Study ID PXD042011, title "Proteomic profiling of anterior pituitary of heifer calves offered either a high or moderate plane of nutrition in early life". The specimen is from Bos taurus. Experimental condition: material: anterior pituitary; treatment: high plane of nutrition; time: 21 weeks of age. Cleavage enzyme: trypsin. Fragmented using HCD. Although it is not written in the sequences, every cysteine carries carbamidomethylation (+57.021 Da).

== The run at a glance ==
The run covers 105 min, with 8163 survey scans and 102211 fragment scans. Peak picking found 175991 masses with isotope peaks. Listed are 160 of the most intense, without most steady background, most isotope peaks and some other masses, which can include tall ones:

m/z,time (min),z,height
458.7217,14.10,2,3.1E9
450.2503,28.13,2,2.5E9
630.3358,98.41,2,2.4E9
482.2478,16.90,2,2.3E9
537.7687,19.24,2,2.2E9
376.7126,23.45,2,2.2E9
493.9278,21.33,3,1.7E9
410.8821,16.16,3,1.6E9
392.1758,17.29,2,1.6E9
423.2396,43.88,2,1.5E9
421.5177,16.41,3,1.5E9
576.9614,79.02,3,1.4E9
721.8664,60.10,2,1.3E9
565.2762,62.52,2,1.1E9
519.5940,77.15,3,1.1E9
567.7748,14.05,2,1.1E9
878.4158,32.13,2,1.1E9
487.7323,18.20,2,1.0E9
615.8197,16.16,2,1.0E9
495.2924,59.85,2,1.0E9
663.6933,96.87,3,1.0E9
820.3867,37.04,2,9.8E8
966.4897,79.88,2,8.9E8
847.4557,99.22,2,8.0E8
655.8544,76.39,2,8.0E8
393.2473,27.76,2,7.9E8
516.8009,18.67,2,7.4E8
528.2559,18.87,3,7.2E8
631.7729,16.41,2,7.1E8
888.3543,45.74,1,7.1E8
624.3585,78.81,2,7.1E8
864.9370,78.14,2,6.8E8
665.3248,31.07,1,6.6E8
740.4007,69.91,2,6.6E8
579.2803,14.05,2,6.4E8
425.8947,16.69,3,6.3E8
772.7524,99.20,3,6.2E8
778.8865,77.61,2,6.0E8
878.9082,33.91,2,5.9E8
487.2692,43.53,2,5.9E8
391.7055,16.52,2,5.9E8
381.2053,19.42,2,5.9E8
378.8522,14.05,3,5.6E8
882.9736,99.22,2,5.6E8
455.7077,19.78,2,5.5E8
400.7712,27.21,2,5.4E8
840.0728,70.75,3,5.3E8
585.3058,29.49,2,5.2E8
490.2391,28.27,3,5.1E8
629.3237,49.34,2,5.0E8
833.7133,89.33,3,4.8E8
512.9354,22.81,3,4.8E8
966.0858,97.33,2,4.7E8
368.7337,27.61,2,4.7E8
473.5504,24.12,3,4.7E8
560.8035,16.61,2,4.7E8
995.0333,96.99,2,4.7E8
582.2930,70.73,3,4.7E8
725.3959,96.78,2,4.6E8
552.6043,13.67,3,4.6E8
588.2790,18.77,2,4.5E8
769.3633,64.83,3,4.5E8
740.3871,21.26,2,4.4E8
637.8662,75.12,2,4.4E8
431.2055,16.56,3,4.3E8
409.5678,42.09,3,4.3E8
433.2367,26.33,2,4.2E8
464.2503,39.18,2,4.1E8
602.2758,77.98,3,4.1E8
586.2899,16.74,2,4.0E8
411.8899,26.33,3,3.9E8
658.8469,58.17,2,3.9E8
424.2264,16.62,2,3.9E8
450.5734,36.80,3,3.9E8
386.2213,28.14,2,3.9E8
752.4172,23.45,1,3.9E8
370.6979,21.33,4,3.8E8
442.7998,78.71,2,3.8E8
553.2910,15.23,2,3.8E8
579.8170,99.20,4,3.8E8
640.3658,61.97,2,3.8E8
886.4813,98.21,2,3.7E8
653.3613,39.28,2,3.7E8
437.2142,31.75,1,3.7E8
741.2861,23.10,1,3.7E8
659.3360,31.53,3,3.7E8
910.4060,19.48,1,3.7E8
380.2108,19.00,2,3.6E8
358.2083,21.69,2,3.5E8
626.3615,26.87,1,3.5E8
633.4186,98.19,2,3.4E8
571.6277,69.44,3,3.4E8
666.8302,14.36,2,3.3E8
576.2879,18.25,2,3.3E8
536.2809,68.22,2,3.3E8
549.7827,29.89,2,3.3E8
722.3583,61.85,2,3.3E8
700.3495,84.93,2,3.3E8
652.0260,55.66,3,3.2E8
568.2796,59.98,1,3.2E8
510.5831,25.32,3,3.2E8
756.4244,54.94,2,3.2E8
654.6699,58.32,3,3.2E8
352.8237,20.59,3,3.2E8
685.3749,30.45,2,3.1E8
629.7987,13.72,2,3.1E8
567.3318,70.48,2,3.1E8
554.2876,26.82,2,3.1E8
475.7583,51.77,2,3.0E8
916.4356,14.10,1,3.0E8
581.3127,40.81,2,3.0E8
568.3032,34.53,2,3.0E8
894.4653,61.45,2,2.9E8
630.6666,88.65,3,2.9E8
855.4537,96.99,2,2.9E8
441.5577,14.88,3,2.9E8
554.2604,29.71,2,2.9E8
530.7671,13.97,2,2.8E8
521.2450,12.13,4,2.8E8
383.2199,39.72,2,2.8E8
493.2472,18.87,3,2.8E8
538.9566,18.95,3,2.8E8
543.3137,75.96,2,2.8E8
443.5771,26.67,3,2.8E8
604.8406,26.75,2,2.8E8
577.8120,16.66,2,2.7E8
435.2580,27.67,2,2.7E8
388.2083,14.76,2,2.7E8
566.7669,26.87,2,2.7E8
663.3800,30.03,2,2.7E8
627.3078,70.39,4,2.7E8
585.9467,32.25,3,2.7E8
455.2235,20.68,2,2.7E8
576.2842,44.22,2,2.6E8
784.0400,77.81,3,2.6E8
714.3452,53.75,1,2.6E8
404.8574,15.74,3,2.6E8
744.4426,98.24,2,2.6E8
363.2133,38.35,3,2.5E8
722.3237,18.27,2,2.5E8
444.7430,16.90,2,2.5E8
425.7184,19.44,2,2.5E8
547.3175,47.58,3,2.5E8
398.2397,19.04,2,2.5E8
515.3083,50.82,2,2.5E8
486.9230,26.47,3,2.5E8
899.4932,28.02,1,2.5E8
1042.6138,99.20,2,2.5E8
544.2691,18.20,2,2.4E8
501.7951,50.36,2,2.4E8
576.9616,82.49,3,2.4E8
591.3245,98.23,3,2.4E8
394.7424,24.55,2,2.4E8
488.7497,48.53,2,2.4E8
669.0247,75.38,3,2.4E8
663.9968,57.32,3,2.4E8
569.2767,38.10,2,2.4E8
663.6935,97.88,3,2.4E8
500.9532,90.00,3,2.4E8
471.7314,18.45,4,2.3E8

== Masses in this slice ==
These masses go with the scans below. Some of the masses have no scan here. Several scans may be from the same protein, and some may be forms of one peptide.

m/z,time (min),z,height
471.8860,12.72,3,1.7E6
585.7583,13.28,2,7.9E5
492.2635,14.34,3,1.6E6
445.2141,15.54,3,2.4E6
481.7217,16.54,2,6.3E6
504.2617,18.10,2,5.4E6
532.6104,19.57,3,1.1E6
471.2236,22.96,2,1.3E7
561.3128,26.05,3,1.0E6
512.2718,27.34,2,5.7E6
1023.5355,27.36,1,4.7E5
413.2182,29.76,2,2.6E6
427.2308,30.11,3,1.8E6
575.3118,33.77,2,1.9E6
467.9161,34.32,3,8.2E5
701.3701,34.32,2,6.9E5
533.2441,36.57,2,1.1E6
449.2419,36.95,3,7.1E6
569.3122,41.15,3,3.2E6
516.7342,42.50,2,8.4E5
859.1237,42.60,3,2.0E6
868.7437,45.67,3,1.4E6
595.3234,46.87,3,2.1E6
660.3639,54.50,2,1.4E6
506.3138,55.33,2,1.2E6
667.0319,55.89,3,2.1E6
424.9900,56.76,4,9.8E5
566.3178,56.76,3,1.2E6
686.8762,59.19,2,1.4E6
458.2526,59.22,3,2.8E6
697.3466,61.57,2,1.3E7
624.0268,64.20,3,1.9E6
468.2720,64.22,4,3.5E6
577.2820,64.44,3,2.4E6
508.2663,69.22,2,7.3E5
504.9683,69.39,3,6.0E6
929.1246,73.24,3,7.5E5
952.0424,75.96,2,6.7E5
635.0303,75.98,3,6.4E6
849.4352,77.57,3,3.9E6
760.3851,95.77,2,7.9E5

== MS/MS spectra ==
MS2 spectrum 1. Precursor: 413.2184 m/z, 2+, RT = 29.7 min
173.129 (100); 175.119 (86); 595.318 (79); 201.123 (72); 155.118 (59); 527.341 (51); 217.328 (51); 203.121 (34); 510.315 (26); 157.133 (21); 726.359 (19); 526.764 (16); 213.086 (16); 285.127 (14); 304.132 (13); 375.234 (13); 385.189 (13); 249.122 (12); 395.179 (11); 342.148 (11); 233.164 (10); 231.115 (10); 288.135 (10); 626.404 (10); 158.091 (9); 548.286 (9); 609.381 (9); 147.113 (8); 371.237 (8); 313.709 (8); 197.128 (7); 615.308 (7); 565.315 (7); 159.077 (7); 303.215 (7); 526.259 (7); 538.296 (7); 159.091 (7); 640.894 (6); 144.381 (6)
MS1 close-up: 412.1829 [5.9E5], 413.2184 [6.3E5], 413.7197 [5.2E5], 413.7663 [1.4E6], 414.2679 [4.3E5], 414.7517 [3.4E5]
Assignment: VMGYSIR (prob. 99%)
Explained peaks:
158.091  y_1-NH3
175.119  y_1
203.121  a_2
231.115  b_2
288.135  b_3
375.234  y_3
538.296  y_4
595.318  y_5
726.359  y_6

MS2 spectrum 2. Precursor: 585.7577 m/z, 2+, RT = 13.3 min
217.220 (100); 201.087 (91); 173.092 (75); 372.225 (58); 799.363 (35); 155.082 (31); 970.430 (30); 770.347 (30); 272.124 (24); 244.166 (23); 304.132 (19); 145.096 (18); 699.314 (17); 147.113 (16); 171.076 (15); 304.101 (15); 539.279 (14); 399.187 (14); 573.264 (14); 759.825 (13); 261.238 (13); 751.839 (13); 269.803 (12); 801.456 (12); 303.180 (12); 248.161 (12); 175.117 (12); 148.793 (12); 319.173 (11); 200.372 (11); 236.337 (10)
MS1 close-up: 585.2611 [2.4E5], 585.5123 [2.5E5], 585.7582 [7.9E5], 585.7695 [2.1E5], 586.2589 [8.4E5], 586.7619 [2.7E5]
Assignment: AEAEACYQTK (prob. 99%)
Explained peaks:
147.113  y_1
173.092  a_2
201.087  b_2
248.161  y_2
272.124  b_3
539.279  y_4
699.314  y_5
770.347  y_6
970.430  y_8

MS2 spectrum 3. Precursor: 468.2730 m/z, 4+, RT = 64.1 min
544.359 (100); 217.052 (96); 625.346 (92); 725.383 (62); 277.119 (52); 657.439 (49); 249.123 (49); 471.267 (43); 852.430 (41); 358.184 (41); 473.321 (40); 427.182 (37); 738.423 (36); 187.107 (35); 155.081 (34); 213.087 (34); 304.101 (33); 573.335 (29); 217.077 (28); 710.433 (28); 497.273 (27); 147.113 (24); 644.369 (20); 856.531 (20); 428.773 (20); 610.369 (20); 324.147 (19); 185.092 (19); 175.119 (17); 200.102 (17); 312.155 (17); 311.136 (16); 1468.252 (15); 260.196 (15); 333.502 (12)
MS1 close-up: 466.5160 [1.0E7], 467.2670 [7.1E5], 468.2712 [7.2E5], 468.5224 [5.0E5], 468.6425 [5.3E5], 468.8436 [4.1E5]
Assignment: SNRLPGIFEAQIAGLRK (prob. 99%)
Explained peaks:
147.113  y_1
358.184  b_3
428.773  y_8^2
471.267  b_4
473.321  y_4
544.359  y_5
625.346  b_6
657.439  y_6
710.433  a_7
738.423  b_7
856.531  y_8

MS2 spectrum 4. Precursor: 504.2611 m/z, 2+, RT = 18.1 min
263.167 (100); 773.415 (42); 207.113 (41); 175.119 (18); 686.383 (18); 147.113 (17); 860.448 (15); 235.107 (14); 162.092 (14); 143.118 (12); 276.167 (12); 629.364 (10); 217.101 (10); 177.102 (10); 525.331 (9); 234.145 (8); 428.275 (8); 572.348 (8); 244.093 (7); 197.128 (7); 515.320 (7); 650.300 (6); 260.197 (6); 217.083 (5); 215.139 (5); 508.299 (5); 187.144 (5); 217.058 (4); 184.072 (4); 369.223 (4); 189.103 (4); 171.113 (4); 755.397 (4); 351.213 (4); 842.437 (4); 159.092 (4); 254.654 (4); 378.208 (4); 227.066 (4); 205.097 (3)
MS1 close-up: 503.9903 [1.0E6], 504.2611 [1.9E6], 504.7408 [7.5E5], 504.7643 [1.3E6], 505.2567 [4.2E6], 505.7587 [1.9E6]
Assignment: FSSGGGPGTLK (prob. 99%)
Explained peaks:
147.113  y_1
187.144  internal-TL-CO
197.128  internal-TL-H2O
207.113  a_2
215.139  internal-TL
235.107  b_2
260.197  y_2
378.208  y_9-H2O^2
515.320  y_5
629.364  y_7
686.383  y_8
773.415  y_9
842.437  y_10-H2O
860.448  y_10

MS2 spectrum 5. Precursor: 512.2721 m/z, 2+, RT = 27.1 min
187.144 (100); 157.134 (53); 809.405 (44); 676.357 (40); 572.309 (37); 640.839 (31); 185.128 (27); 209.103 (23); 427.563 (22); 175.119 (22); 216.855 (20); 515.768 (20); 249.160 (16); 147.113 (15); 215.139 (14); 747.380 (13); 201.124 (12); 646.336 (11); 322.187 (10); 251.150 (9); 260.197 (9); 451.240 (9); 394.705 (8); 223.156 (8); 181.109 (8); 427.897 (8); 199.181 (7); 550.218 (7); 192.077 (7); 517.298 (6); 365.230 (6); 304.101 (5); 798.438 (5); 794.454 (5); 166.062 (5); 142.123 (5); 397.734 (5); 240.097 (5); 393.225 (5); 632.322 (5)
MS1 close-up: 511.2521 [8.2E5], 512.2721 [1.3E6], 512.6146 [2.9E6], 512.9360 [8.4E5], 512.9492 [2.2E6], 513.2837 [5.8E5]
Assignment: TLYEQELK (prob. 90%); else TIYEQELK (prob. 5%)
Explained peaks for the leading candidate:
147.113  y_1
187.144  a_2
215.139  b_2
260.197  y_2
517.298  y_4
550.218  internal-YEQE
646.336  y_5
809.405  y_6

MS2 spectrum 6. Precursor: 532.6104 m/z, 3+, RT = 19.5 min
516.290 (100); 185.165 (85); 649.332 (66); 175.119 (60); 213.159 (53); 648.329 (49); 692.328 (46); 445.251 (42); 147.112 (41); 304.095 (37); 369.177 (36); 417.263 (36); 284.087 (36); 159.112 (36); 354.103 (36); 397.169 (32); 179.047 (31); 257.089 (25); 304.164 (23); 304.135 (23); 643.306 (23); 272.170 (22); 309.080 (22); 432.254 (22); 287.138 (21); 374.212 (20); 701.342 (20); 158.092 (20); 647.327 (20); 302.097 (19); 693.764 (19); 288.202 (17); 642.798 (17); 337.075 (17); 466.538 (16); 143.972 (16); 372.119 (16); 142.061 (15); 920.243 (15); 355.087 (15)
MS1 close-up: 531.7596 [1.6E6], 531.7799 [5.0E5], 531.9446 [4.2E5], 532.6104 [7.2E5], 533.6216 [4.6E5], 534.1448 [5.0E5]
Assignment: VLVLDDTNHERER (prob. 60%)
Explained peaks:
158.092  y_1-NH3
175.119  y_1
185.165  a_2
213.159  b_2
287.138  y_2-NH3
304.164  y_2
642.798  y_10^2
643.306  y_10^2 isotope
692.328  y_11^2
Likely co-fragmented peptide: EGDLMAAQAR/2 at m/z 531.26, with b_3 302.097, y_3 374.212, y_4 445.251, y_5 516.290, y_6 647.327

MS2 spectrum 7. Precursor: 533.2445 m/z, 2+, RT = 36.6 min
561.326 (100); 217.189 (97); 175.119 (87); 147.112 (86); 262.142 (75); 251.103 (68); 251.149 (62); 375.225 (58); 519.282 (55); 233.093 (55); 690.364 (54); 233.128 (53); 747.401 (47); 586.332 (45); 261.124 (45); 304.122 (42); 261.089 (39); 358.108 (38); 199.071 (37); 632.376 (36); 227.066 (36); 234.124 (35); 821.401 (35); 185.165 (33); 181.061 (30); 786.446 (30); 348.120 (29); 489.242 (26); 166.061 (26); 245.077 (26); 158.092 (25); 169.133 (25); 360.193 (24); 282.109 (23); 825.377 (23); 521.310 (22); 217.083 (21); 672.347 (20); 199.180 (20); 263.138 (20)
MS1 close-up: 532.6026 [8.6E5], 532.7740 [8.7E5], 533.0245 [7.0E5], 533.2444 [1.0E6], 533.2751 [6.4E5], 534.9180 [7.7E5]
Assignment: EDMESVLDK (prob. 85%)
Explained peaks:
147.112  y_1
217.083  a_2
227.066  b_2-H2O
245.077  b_2
262.142  y_2
348.120  a_3
358.108  b_3-H2O
375.225  y_3
561.326  y_5
672.347  y_6-H2O
690.364  y_6
821.401  y_7

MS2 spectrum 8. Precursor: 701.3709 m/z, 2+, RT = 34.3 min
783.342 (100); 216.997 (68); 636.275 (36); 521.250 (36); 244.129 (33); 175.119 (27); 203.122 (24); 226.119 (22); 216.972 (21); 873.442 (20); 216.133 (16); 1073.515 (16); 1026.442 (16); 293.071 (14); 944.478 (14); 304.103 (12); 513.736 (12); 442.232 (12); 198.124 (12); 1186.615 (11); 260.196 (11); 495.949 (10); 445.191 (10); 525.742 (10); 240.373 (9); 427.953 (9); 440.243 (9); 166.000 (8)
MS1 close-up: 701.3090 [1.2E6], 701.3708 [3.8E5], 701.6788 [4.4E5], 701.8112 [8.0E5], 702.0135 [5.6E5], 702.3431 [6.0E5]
Assignment: SKLEAAIADAEQR (prob. 90%)
Explained peaks:
175.119  y_1
198.124  b_2-H2O
216.133  b_2
440.243  b_4-H2O
873.442  y_8
944.478  y_9
1073.515  y_10
1186.615  y_11

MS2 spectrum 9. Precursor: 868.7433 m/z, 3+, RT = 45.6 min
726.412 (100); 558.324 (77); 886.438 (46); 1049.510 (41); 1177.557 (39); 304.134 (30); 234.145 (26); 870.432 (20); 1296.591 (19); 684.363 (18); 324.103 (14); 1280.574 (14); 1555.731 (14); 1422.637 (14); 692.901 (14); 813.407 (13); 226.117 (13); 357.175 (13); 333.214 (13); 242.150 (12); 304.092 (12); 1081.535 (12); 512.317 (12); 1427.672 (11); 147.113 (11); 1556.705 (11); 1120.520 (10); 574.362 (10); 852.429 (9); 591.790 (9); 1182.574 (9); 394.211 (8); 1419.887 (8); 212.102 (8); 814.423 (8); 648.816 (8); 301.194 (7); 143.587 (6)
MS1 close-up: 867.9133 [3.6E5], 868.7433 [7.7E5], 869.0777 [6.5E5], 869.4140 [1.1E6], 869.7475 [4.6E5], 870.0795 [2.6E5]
Assignment: RLLEGDEGPNTGGMGAYCPAPQVSK (prob. 99%)
Explained peaks:
147.113  y_1
212.102  internal-PN
226.117  internal-PQ
234.145  y_2
324.103  internal-YC
333.214  y_3
394.211  internal-PAPQ
512.317  b_4
558.324  y_5
591.790  b_11^2
648.816  b_13^2
684.363  b_6
726.412  y_7
813.407  b_7
852.429  b_8-H2O
870.432  b_8
886.438  y_8
1049.510  y_9
1081.535  b_10
1177.557  y_11
1182.574  b_11
1422.637  y_14
1427.672  b_14
1555.731  b_16

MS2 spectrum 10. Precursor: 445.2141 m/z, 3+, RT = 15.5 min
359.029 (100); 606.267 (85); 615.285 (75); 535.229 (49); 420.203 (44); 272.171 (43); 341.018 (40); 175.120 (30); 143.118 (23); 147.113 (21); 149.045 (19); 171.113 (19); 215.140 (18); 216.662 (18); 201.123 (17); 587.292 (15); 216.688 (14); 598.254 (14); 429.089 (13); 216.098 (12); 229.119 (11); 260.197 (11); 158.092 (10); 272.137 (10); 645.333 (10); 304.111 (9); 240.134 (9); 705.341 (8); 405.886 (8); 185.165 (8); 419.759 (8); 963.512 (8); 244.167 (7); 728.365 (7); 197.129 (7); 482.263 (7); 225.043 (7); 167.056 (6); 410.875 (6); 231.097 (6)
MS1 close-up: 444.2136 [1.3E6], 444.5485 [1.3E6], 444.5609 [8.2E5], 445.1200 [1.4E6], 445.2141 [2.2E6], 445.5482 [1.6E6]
Assignment: NTRNEIADMNR (prob. 99%)
Explained peaks:
158.092  y_1-NH3
175.120  y_1
216.098  b_2
272.137  y_2-NH3
420.203  y_3
535.229  y_4
587.292  a_5
598.254  b_5-NH3
606.267  y_5
615.285  b_5
728.365  b_6

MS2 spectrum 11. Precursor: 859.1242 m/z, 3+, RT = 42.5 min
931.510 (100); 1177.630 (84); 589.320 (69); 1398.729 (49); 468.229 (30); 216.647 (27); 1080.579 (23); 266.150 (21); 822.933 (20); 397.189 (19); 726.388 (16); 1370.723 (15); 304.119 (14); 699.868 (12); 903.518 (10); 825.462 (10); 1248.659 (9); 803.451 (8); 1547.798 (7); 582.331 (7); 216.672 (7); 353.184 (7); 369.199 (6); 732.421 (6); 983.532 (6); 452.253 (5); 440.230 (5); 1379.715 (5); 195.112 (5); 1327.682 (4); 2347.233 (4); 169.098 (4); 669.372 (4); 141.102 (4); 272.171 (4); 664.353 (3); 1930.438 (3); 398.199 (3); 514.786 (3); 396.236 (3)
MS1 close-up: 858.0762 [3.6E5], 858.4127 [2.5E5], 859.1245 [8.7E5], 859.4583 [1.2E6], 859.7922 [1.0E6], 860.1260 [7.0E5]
Assignment: AAPRPAPAAQPPAMAPPSAVGSPAAAPR (prob. 99%)
Explained peaks:
141.102  internal-AP-CO
169.098  internal-AP
195.112  internal-PP
266.150  internal-PAP
272.171  y_2
353.184  internal-APPS
396.236  b_4
397.189  internal-PPAM
452.253  internal-PPSAV
468.229  internal-PPAMA
514.786  b_11^2
582.331  y_6
589.320  y_13^2
664.353  b_14^2
669.372  y_7
699.868  b_15^2
726.388  y_8
732.421  b_8
803.451  b_9
822.933  y_18^2
825.462  y_9
903.518  a_10
931.510  b_10
983.532  y_11
1080.579  y_12
1177.630  y_13
1248.659  y_14
1327.682  b_14
1379.715  y_15
1398.729  b_15
1547.798  y_17

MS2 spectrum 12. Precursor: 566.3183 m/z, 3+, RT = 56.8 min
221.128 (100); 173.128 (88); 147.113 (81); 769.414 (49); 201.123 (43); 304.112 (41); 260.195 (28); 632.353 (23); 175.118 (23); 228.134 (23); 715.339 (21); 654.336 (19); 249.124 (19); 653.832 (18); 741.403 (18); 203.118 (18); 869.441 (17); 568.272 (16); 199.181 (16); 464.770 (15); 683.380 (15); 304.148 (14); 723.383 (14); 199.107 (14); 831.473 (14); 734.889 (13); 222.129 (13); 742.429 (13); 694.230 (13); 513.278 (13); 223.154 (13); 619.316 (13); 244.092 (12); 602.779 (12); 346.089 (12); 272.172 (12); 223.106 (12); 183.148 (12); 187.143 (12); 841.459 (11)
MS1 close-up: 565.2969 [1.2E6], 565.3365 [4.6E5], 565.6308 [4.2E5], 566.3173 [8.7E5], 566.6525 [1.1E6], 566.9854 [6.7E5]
Assignment: TFNIRHPEELSLLK (prob. 99%)
Explained peaks:
147.113  y_1
187.143  y_3^2
221.128  a_2
222.129  a_2 isotope
249.124  b_2
260.195  y_2
464.770  y_8^2
619.316  b_10^2
632.353  b_5
653.832  b_11-H2O^2
654.336  b_11-H2O^2 isotope
769.414  b_6
831.473  y_7

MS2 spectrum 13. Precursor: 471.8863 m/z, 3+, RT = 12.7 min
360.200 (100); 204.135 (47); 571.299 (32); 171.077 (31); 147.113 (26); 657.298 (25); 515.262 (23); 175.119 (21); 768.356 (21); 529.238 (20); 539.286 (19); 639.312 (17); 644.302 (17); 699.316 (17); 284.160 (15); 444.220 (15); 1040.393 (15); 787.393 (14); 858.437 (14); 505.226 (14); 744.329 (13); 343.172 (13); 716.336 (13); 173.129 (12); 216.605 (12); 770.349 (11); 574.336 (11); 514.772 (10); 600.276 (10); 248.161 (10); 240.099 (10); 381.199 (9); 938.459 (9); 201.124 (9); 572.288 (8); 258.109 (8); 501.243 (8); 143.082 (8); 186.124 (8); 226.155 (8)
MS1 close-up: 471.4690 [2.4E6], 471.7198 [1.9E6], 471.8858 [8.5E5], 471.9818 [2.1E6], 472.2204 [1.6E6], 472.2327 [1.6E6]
Relative to scan 2, the neutral mass is about 243.14 Da heavier. The peaks in common include scan 2's y_1, y_2, y_4, y_5 and y_6. Shifted by that mass: that scan's b_2 to 444.220 (b_4 here), b_3 to 515.262 (b_5 here).
Assignment: SRAEAEACYQTK (prob. 99%)
Explained peaks:
147.113  y_1
248.161  y_2
444.220  b_4
515.262  b_5
539.286  y_4
644.302  b_6
699.316  y_5
770.349  y_6

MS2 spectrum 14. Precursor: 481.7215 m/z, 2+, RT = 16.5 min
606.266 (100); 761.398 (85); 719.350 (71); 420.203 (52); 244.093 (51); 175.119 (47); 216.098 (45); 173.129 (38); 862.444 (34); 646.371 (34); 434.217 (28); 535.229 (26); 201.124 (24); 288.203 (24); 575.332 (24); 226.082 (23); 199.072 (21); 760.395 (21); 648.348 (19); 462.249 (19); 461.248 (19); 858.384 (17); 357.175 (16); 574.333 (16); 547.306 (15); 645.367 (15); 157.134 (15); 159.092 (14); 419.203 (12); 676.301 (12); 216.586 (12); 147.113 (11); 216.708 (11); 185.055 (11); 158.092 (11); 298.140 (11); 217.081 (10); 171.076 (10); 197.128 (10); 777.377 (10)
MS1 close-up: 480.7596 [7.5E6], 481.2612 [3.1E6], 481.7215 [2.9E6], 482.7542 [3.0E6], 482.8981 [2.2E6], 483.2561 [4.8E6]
Relative to scan 10, this peptide measures about 371.19 Da lighter. Recurring here: scan 10's y_1, y_3, y_4 and y_5. Moved by the same mass: scan 10's b_5 to 244.093 (b_2 here), b_6 to 357.175 (b_3 here).
Assignment: NEIADMNR (prob. 99%)
Explained peaks:
158.092  y_1-NH3
175.119  y_1
216.098  a_2
226.082  b_2-H2O
244.093  b_2
357.175  b_3
420.203  y_3
535.229  y_4
606.266  y_5
719.350  y_6

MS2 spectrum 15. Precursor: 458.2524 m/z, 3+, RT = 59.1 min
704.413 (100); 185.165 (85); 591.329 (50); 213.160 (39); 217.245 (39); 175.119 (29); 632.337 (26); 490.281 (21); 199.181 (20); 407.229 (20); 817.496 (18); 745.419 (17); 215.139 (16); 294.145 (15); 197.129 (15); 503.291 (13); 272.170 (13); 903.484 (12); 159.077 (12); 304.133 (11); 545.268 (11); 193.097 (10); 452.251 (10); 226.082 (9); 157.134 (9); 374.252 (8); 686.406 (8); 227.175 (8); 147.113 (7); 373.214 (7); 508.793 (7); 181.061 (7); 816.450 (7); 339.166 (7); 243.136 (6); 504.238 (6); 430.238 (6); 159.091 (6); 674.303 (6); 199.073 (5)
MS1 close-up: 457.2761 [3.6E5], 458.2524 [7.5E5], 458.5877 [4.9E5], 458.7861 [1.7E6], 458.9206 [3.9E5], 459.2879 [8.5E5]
Assignment: ENLISALEEARK (prob. 99%)
Explained peaks:
147.113  y_1
226.082  b_2-H2O
339.166  b_3-H2O
373.214  y_6^2
374.252  y_3
452.251  y_8^2
503.291  y_4
508.793  y_9^2
632.337  y_5
745.419  y_6
816.450  y_7
903.484  y_8
Likely co-fragmented peptide: VLLTMIAR/2 at m/z 458.79, with y_1 175.119, b_2 213.160, y_4 490.281, y_5 591.329, y_6 704.413, y_7 817.496

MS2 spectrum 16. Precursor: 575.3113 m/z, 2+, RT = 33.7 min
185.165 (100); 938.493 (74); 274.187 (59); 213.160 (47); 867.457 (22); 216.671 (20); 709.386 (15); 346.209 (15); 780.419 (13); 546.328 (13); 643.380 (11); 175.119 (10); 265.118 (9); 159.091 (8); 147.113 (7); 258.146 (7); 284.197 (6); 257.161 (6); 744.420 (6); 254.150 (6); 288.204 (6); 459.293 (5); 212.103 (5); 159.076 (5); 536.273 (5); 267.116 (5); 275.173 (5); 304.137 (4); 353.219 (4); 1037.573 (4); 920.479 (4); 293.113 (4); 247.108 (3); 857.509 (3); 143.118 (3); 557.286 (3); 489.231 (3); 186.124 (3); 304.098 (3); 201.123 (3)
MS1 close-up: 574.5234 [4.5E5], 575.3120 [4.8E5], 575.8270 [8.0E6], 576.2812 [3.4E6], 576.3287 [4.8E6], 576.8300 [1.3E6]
Assignment: EYITPAQISK (prob. 90%)
Explained peaks:
147.113  y_1
265.118  a_2
293.113  b_2
489.231  b_4-H2O
546.328  y_5
643.380  y_6
744.420  y_7
857.509  y_8

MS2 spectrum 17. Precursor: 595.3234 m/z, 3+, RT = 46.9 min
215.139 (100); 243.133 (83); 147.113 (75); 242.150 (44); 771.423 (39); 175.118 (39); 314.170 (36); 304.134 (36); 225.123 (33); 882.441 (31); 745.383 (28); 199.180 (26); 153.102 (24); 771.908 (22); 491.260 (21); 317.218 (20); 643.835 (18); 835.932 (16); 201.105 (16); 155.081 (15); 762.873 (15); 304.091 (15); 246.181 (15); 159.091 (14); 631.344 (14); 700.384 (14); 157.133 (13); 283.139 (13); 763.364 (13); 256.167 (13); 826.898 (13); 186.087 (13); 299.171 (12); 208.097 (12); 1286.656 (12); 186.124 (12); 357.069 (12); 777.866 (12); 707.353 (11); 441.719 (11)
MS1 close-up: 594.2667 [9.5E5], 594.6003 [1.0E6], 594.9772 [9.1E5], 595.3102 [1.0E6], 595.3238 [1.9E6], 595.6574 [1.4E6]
Assignment: LEAAIADAEQRGELAVK (prob. 99%)
Explained peaks:
147.113  y_1
215.139  a_2
225.123  b_2-H2O
243.133  b_2
246.181  y_2
256.167  internal-AAI
314.170  b_3
317.218  y_3
643.835  y_12^2
700.384  y_13^2
771.423  y_15^2
835.932  y_16^2
1286.656  y_12

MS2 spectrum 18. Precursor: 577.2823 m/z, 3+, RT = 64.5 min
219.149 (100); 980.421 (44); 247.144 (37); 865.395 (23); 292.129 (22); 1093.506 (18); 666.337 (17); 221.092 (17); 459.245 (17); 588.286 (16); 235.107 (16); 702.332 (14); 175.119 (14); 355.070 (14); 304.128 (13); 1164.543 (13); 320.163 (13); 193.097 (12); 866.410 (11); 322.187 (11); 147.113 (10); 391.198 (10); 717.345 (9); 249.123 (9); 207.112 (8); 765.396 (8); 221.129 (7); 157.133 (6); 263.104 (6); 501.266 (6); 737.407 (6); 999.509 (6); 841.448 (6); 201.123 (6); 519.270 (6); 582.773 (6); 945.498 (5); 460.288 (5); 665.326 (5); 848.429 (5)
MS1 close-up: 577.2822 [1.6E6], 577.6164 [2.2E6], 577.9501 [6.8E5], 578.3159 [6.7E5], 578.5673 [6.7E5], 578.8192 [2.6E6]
Assignment: FVVGYALDYNEHFR (prob. 99%)
Explained peaks:
175.119  y_1
193.097  internal-GY-CO
207.112  internal-YA-CO
219.149  a_2
221.092  internal-GY
235.107  internal-YA
247.144  b_2
292.129  internal-GYA
320.163  internal-VGY
322.187  y_2
391.198  internal-VGYA
459.245  y_3
582.773  y_9^2
588.286  y_4
702.332  y_5
865.395  y_6
980.421  y_7
1093.506  y_8
1164.543  y_9

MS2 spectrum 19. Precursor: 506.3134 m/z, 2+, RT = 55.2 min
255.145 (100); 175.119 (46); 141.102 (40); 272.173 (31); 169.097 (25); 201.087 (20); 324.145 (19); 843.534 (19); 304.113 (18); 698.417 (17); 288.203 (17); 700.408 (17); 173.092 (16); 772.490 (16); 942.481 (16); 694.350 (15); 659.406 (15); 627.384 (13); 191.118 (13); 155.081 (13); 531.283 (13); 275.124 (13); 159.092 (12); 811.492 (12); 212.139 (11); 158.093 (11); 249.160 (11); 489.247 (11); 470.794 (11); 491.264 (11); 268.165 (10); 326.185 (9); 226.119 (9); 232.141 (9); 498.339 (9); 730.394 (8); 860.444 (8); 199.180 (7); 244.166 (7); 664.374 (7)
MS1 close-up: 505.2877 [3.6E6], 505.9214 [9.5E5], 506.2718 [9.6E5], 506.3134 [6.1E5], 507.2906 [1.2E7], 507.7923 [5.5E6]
Assignment: APALSLQALK (prob. 90%)
Explained peaks:
141.102  a_2
169.097  b_2
212.139  a_3
470.794  y_9^2
659.406  y_6
664.374  b_7-NH3
772.490  y_7
843.534  y_8

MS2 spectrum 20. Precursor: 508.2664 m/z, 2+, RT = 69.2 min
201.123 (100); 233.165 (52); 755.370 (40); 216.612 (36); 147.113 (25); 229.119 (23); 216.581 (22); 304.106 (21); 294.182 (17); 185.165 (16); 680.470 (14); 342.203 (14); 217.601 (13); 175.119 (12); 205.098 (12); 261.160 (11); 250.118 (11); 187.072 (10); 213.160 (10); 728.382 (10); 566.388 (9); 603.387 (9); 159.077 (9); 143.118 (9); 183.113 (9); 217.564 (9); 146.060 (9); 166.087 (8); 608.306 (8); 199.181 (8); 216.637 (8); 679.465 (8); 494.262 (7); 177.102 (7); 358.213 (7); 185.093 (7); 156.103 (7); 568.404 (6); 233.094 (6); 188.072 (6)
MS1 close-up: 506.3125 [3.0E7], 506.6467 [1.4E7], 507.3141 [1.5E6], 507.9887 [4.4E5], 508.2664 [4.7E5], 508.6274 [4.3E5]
Assignment: FLFNAEFK (prob. 99%)
Explained peaks:
147.113  y_1
233.165  a_2
261.160  b_2
294.182  y_2
494.262  y_4
608.306  y_5
755.370  y_6

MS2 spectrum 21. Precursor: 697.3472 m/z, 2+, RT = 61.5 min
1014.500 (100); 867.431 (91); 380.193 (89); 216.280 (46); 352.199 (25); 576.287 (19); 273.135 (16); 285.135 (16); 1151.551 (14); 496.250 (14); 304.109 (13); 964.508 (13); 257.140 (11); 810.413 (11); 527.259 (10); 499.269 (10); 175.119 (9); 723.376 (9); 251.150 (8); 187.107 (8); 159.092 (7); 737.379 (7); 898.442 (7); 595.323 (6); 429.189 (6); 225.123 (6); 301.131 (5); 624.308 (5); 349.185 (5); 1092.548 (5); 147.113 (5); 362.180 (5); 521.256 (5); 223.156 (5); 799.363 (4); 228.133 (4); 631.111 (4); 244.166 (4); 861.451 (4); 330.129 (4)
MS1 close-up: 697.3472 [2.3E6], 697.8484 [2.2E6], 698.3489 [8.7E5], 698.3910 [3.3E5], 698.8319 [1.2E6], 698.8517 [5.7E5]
Assignment: [Acetyl]-SLHFGSQVFSSR (prob. 99%)
Explained peaks:
175.119  y_1
223.156  internal-LH-CO
225.123  b_2-H2O
228.133  internal-QV
251.150  internal-LH
257.140  internal-HF-CO
285.135  internal-HF
349.185  y_3
352.199  a_3
362.180  b_3-H2O
380.193  b_3
429.189  internal-HFGS
496.250  y_4
499.269  a_4
527.259  b_4
576.287  y_10^2
595.323  y_5
624.308  y_11-NH3^2
723.376  y_6
799.363  b_7
810.413  y_7
867.431  y_8
898.442  b_8
1014.500  y_9
1151.551  y_10

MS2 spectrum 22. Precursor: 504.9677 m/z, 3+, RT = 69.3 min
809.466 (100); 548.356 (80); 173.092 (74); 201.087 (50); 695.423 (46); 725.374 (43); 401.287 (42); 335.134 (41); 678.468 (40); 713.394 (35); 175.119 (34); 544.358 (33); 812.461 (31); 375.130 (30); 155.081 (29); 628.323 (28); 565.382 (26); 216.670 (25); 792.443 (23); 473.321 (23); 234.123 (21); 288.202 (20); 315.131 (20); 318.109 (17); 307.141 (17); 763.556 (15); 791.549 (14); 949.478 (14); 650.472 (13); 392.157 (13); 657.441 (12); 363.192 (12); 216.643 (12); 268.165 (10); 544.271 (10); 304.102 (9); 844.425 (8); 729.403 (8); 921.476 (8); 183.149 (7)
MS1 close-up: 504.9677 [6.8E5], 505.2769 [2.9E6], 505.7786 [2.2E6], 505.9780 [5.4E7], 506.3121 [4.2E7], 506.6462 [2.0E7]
Against scan 3, this peptide measures about 357.18 Da lighter. Recurring here: that scan's y_4, y_5 and y_6. Shifted by that mass: scan 3's b_6 to 268.165 (b_3 here).
Assignment: LPGIFEAQIAGLRK (prob. 90%)
Explained peaks:
183.149  a_2
268.165  b_3
473.321  y_4
544.358  y_5
657.441  y_6
Likely co-fragmented peptide: AENFFILR/2 at m/z 505.28, with y_1 175.119, b_2 201.087, y_2 288.202, b_3 315.131, y_3 401.287, y_4 548.356, y_5 695.423, y_6 809.466

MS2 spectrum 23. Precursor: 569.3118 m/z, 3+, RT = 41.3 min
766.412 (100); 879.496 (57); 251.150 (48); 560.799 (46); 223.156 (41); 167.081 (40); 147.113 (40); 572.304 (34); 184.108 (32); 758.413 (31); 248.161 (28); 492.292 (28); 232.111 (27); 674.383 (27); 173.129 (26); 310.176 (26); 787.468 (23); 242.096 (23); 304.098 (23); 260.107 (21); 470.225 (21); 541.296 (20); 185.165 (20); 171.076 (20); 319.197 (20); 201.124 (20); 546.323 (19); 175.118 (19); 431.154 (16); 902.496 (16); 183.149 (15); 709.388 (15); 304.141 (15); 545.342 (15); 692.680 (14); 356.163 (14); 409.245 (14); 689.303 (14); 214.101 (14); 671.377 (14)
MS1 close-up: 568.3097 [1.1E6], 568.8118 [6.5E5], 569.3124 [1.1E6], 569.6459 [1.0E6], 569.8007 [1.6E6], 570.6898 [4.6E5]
Assignment: HLLAGPNTDLEELRK (prob. 99%)
Explained peaks:
147.113  y_1
223.156  a_2
251.150  b_2
492.292  b_5
545.342  y_4
674.383  y_5
787.468  y_6
902.496  y_7
Likely co-fragmented peptide: QMIGYNLATK/2 at m/z 569.80, with y_2 248.161, b_2 260.107, y_3 319.197, y_5 546.323, y_6 709.388, y_7 766.412, y_8 879.496

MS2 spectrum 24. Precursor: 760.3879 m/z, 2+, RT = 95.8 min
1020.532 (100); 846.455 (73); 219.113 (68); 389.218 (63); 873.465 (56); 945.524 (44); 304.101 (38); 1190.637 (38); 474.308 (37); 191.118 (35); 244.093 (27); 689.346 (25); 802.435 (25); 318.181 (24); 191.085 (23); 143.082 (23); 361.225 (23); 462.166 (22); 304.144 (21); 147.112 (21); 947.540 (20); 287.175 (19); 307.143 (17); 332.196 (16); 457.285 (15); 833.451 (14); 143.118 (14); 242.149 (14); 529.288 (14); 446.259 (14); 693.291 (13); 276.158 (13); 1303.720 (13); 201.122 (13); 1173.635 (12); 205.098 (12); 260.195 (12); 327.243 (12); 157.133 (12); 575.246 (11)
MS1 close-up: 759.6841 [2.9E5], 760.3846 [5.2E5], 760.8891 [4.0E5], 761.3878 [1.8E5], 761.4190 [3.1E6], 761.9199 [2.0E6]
Assignment: SMQDLVGSVDDLLK (prob. 90%)
Explained peaks:
147.112  y_1
191.085  a_2
260.195  y_2
462.166  b_4
575.246  b_5
846.455  y_8
945.524  y_9
1173.635  y_11

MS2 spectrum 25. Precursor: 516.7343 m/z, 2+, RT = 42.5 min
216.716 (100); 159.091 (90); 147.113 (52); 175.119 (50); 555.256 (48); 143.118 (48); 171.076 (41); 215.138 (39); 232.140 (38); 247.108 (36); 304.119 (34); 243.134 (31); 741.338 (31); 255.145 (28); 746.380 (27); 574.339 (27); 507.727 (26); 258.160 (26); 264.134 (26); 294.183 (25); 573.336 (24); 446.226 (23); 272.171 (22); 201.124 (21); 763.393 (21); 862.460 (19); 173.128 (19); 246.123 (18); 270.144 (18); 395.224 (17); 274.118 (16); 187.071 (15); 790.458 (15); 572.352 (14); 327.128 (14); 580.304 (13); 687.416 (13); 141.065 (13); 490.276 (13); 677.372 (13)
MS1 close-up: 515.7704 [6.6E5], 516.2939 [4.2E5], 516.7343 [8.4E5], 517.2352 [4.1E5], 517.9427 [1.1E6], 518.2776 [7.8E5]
Assignment: QYWCTFK (prob. 85%)
Explained peaks:
147.113  y_1
159.091  immonium W
264.134  a_2
274.118  b_2-H2O
294.183  y_2
395.224  y_3
507.727  parent-H2O^2
555.256  y_4
741.338  y_5

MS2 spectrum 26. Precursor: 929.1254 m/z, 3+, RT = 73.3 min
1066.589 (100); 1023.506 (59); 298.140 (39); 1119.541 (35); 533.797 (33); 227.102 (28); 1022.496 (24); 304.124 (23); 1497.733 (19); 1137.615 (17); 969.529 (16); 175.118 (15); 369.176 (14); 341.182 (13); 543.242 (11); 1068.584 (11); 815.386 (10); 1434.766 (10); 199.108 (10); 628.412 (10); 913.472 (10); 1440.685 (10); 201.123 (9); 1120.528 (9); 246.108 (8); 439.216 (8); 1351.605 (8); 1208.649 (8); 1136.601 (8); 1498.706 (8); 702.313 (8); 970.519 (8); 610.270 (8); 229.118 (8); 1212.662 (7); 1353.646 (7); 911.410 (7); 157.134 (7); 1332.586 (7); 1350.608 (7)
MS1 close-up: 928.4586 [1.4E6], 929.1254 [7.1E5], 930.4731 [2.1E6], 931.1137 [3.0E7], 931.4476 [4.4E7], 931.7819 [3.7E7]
Assignment: EVLDYSTPTTN[Deamidated]GAPEAAPPEDINLIR via the M+1 peak (prob. 90%)
Explained peaks:
175.118  y_1
201.123  a_2
229.118  b_2
298.140  internal-APE
369.176  internal-APEA
439.216  b_4-H2O
533.797  y_9^2
543.242  internal-PTTN[Deamidated]GA
628.412  y_5
969.529  y_8
1066.589  y_9
1137.615  y_10
1208.649  y_11
1332.586  b_13-H2O
1350.608  b_13
1351.605  b_13 isotope
1434.766  y_13

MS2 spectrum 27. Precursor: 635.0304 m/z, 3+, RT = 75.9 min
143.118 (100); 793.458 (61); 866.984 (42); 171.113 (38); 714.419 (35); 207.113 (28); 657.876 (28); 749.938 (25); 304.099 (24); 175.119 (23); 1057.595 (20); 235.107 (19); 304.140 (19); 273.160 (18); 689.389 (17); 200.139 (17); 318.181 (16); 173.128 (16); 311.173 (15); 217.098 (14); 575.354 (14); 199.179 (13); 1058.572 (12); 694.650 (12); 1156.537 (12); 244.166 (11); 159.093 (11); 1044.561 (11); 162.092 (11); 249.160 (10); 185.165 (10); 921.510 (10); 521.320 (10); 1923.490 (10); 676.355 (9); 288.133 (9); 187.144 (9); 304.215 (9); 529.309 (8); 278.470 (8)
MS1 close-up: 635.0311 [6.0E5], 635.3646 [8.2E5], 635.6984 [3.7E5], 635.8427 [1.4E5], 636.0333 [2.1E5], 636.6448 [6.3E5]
Assignment: GLFSAITRPTAVNSLISR (prob. 99%)
Explained peaks:
143.118  a_2
171.113  b_2
175.119  y_1
207.113  internal-FS-CO
217.098  internal-FS-H2O
235.107  internal-FS
318.181  b_3
529.309  y_10^2
575.354  y_5
657.876  y_12^2
689.389  y_6
714.419  y_13^2
749.938  y_14^2
793.458  y_15^2
866.984  y_16^2
1057.595  y_10

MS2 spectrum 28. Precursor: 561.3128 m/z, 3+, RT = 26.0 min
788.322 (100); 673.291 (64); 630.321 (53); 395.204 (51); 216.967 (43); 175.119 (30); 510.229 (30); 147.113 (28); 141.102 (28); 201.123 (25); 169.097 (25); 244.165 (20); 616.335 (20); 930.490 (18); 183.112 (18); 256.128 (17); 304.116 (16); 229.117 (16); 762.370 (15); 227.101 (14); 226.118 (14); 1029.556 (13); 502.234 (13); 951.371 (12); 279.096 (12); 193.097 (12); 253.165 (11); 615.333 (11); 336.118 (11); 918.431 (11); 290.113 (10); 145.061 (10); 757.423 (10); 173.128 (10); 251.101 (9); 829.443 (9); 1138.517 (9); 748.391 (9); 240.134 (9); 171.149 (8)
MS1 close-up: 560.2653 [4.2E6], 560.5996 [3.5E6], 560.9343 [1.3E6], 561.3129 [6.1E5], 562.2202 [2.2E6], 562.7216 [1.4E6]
Assignment: PASLAAAAVTAKPGGAGGSK (prob. 90%)
Explained peaks:
141.102  a_2
147.113  y_1
169.097  b_2
256.128  b_3
630.321  y_8
757.423  y_18^2
829.443  y_10
930.490  y_11
1029.556  y_12

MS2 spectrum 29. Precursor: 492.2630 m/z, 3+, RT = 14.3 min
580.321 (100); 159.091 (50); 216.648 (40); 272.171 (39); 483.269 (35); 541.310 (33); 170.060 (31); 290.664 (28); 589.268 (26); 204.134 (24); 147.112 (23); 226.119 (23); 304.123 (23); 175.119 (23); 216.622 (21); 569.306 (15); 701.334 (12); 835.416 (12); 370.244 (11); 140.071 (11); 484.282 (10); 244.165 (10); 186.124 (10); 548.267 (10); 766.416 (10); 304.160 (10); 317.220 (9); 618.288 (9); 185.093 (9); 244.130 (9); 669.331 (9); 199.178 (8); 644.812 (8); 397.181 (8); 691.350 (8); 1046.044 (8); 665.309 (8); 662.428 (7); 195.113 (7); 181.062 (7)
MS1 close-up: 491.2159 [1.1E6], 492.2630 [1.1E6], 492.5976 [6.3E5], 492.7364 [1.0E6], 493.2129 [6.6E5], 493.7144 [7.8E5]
Assignment: KLQGGGPQEPPNPR (prob. 99%)
Explained peaks:
175.119  y_1
272.171  y_2
290.664  y_5^2
370.244  b_3
483.269  y_4
484.282  b_5
541.310  b_6
580.321  y_5
691.350  y_6-H2O
766.416  b_8

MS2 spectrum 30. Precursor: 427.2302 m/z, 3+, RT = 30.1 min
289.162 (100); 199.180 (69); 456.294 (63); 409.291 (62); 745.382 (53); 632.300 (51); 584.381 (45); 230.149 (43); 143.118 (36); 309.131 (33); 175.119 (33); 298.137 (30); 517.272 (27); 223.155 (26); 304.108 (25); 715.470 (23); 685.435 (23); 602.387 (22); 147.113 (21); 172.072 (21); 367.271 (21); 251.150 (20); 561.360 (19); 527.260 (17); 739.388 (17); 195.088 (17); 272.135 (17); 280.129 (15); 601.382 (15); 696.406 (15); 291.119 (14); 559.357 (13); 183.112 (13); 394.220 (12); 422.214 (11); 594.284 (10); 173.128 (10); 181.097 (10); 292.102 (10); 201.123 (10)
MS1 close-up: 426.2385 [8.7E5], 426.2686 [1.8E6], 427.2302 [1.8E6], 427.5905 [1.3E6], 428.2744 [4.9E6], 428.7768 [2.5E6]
Assignment: IINGHIDLDNR (prob. 99%)
Explained peaks:
175.119  y_1
199.180  a_2
272.135  y_2-NH3
289.162  y_2
309.131  internal-NGH
422.214  internal-INGH
517.272  y_4
527.260  y_9^2
632.300  y_5
745.382  y_6

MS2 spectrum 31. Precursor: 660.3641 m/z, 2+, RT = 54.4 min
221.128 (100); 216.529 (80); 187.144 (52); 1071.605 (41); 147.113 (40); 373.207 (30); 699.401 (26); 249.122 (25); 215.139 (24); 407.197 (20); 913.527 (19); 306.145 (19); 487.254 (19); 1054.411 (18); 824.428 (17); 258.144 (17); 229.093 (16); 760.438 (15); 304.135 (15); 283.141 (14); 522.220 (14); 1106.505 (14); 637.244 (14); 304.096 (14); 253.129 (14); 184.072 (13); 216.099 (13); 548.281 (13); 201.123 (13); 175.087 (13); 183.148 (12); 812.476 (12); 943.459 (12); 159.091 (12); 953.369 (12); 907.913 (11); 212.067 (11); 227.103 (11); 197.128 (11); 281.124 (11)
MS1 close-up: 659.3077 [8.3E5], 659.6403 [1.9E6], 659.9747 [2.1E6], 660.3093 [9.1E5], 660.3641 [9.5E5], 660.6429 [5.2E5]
Assignment: TFGTTIVINPEK (prob. 99%)
Explained peaks:
147.113  y_1
187.144  internal-TI-CO
197.128  internal-TI-H2O
215.139  internal-TI
221.128  a_2
227.103  internal-PE
249.122  b_2
258.144  y_2-H2O
306.145  b_3
373.207  y_3
407.197  b_4
487.254  y_4
699.401  y_6
812.476  y_7
913.527  y_8
1071.605  y_10

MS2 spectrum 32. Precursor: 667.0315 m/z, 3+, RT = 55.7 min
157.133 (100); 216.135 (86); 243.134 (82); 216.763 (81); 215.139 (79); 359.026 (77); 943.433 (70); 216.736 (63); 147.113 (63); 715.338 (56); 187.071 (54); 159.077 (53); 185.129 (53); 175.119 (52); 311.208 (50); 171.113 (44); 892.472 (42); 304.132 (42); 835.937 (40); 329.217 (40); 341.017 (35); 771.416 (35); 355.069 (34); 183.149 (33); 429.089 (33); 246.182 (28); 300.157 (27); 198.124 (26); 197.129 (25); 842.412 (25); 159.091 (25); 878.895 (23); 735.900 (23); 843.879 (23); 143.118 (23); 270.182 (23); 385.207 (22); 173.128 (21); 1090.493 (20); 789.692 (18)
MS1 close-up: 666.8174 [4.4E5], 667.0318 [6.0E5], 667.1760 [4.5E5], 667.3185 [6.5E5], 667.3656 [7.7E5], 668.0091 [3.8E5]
Against scan 17, this peptide measures about 215.12 Da heavier. The peaks in common include scan 17's y_1, y_2, y_15^2 and y_16^2.
Assignment: SKLEAAIADAEQRGELAVK (prob. 90%)
Explained peaks:
147.113  y_1
198.124  b_2-H2O
216.135  b_2
246.182  y_2
300.157  internal-IAD
311.208  b_3-H2O
329.217  b_3
385.207  internal-LEAA
735.900  y_14^2
771.416  y_15^2
835.937  y_16^2
892.472  y_17^2

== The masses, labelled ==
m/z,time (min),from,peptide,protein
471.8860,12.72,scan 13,SRAEAEACYQTK,KRT7 (or a close relative)
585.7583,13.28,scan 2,AEAEACYQTK,KRT7 (or a close relative)
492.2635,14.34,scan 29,KLQGGGPQEPPNPR,KLC2
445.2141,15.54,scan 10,NTRNEIADMNR,KRT7 (or a close relative)
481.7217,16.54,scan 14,NEIADMNR,KRT7 (or a close relative)
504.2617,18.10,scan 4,FSSGGGPGTLK,KRT7 (or a close relative)
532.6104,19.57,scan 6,VLVLDDTNHERER (uncertain),"CNP, if the peptide is right"
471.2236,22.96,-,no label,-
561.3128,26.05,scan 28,PASLAAAAVTAKPGGAGGSK,CUL4A
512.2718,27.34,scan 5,TLYEQELK,KRT7 (or a close relative)
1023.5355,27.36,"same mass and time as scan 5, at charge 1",TLYEQELK,KRT7 (or a close relative)
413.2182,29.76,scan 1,VMGYSIR,IDS
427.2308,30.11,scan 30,IINGHIDLDNR,UFL1
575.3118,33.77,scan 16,EYITPAQISK,UFL1
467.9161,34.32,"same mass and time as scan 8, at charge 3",SKLEAAIADAEQR,KRT7 (or a close relative)
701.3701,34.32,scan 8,SKLEAAIADAEQR,KRT7 (or a close relative)
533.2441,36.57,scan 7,EDMESVLDK,SRPRA
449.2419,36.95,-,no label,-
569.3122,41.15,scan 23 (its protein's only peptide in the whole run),HLLAGPNTDLEELRK,TBC1D22A (rests on one peptide)
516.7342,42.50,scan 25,QYWCTFK,FERMT2
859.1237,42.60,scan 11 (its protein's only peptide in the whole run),AAPRPAPAAQPPAMAPPSAVGSPAAAPR,CHCHD9 (rests on one peptide)
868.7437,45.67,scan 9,RLLEGDEGPNTGGMGAYCPAPQVSK,GART
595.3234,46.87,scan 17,LEAAIADAEQRGELAVK,KRT7 (or a close relative)
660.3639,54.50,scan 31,TFGTTIVINPEK,CUL4A
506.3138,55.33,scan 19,APALSLQALK,SGSM2
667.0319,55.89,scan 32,SKLEAAIADAEQRGELAVK,KRT7 (or a close relative)
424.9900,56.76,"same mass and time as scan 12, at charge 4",TFNIRHPEELSLLK,FERMT2
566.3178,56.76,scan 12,TFNIRHPEELSLLK,FERMT2
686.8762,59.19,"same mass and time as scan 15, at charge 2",ENLISALEEARK,GART
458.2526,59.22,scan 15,ENLISALEEARK,GART
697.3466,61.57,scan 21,[Acetyl]-SLHFGSQVFSSR,KRT7 (or a close relative)
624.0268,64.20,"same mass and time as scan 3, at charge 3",SNRLPGIFEAQIAGLRK,KRT7 (or a close relative)
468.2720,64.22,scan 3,SNRLPGIFEAQIAGLRK,KRT7 (or a close relative)
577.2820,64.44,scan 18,FVVGYALDYNEHFR,a variant or close relative of HPRT1
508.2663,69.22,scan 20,FLFNAEFK,CUL4A
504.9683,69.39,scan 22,LPGIFEAQIAGLRK,KRT7 (or a close relative)
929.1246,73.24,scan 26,EVLDYSTPTTN[Deamidated]GAPEAAPPEDINLIR via the M+1 peak,SRPRA
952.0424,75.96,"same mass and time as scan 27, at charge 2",GLFSAITRPTAVNSLISR,UFL1
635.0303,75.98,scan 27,GLFSAITRPTAVNSLISR,UFL1
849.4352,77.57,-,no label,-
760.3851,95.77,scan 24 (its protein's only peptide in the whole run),SMQDLVGSVDDLLK,ADGRE5 (rests on one peptide)

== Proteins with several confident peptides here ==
- Scans 2, 3, 4, 5, 8, 10, 13, 14, 17, 21, 22 and 32: 12 peptides of Keratin, type II cytoskeletal 7 (KRT7, Q29S21). These scans cover residues 2-13, 135-151, 228-235, 276-287, 304-314, 331-349 and 440-450 of its 466 residues.
- Scans 7 and 26: 2 peptides of Signal recognition particle receptor subunit alpha (SRPRA, Q3MHE8). These scans cover residues 258-283 and 337-345 of its 639 residues.
- Scans 9 and 15: 2 peptides of Trifunctional purine biosynthetic protein adenosine-3 (GART, Q59A32). These scans cover residues 220-244 and 394-405 of its 1010 residues.
- Scans 12 and 25: 2 peptides of FERM domain containing kindlin 2 (FERMT2, A0AAA9SXS5). These scans cover residues 150-163 and 415-421 of its 708 residues.
- Scans 16, 27 and 30: 3 peptides of E3 UFM1-protein ligase 1 (UFL1, A1A4I9). These scans cover residues 55-64, 164-174 and 192-209 of its 792 residues.
- Scans 20, 28 and 31: 3 peptides of Cullin 4A (CUL4A, A0A3Q1MNL1). These scans cover residues 24-43, 290-301 and 598-605 of its 703 residues.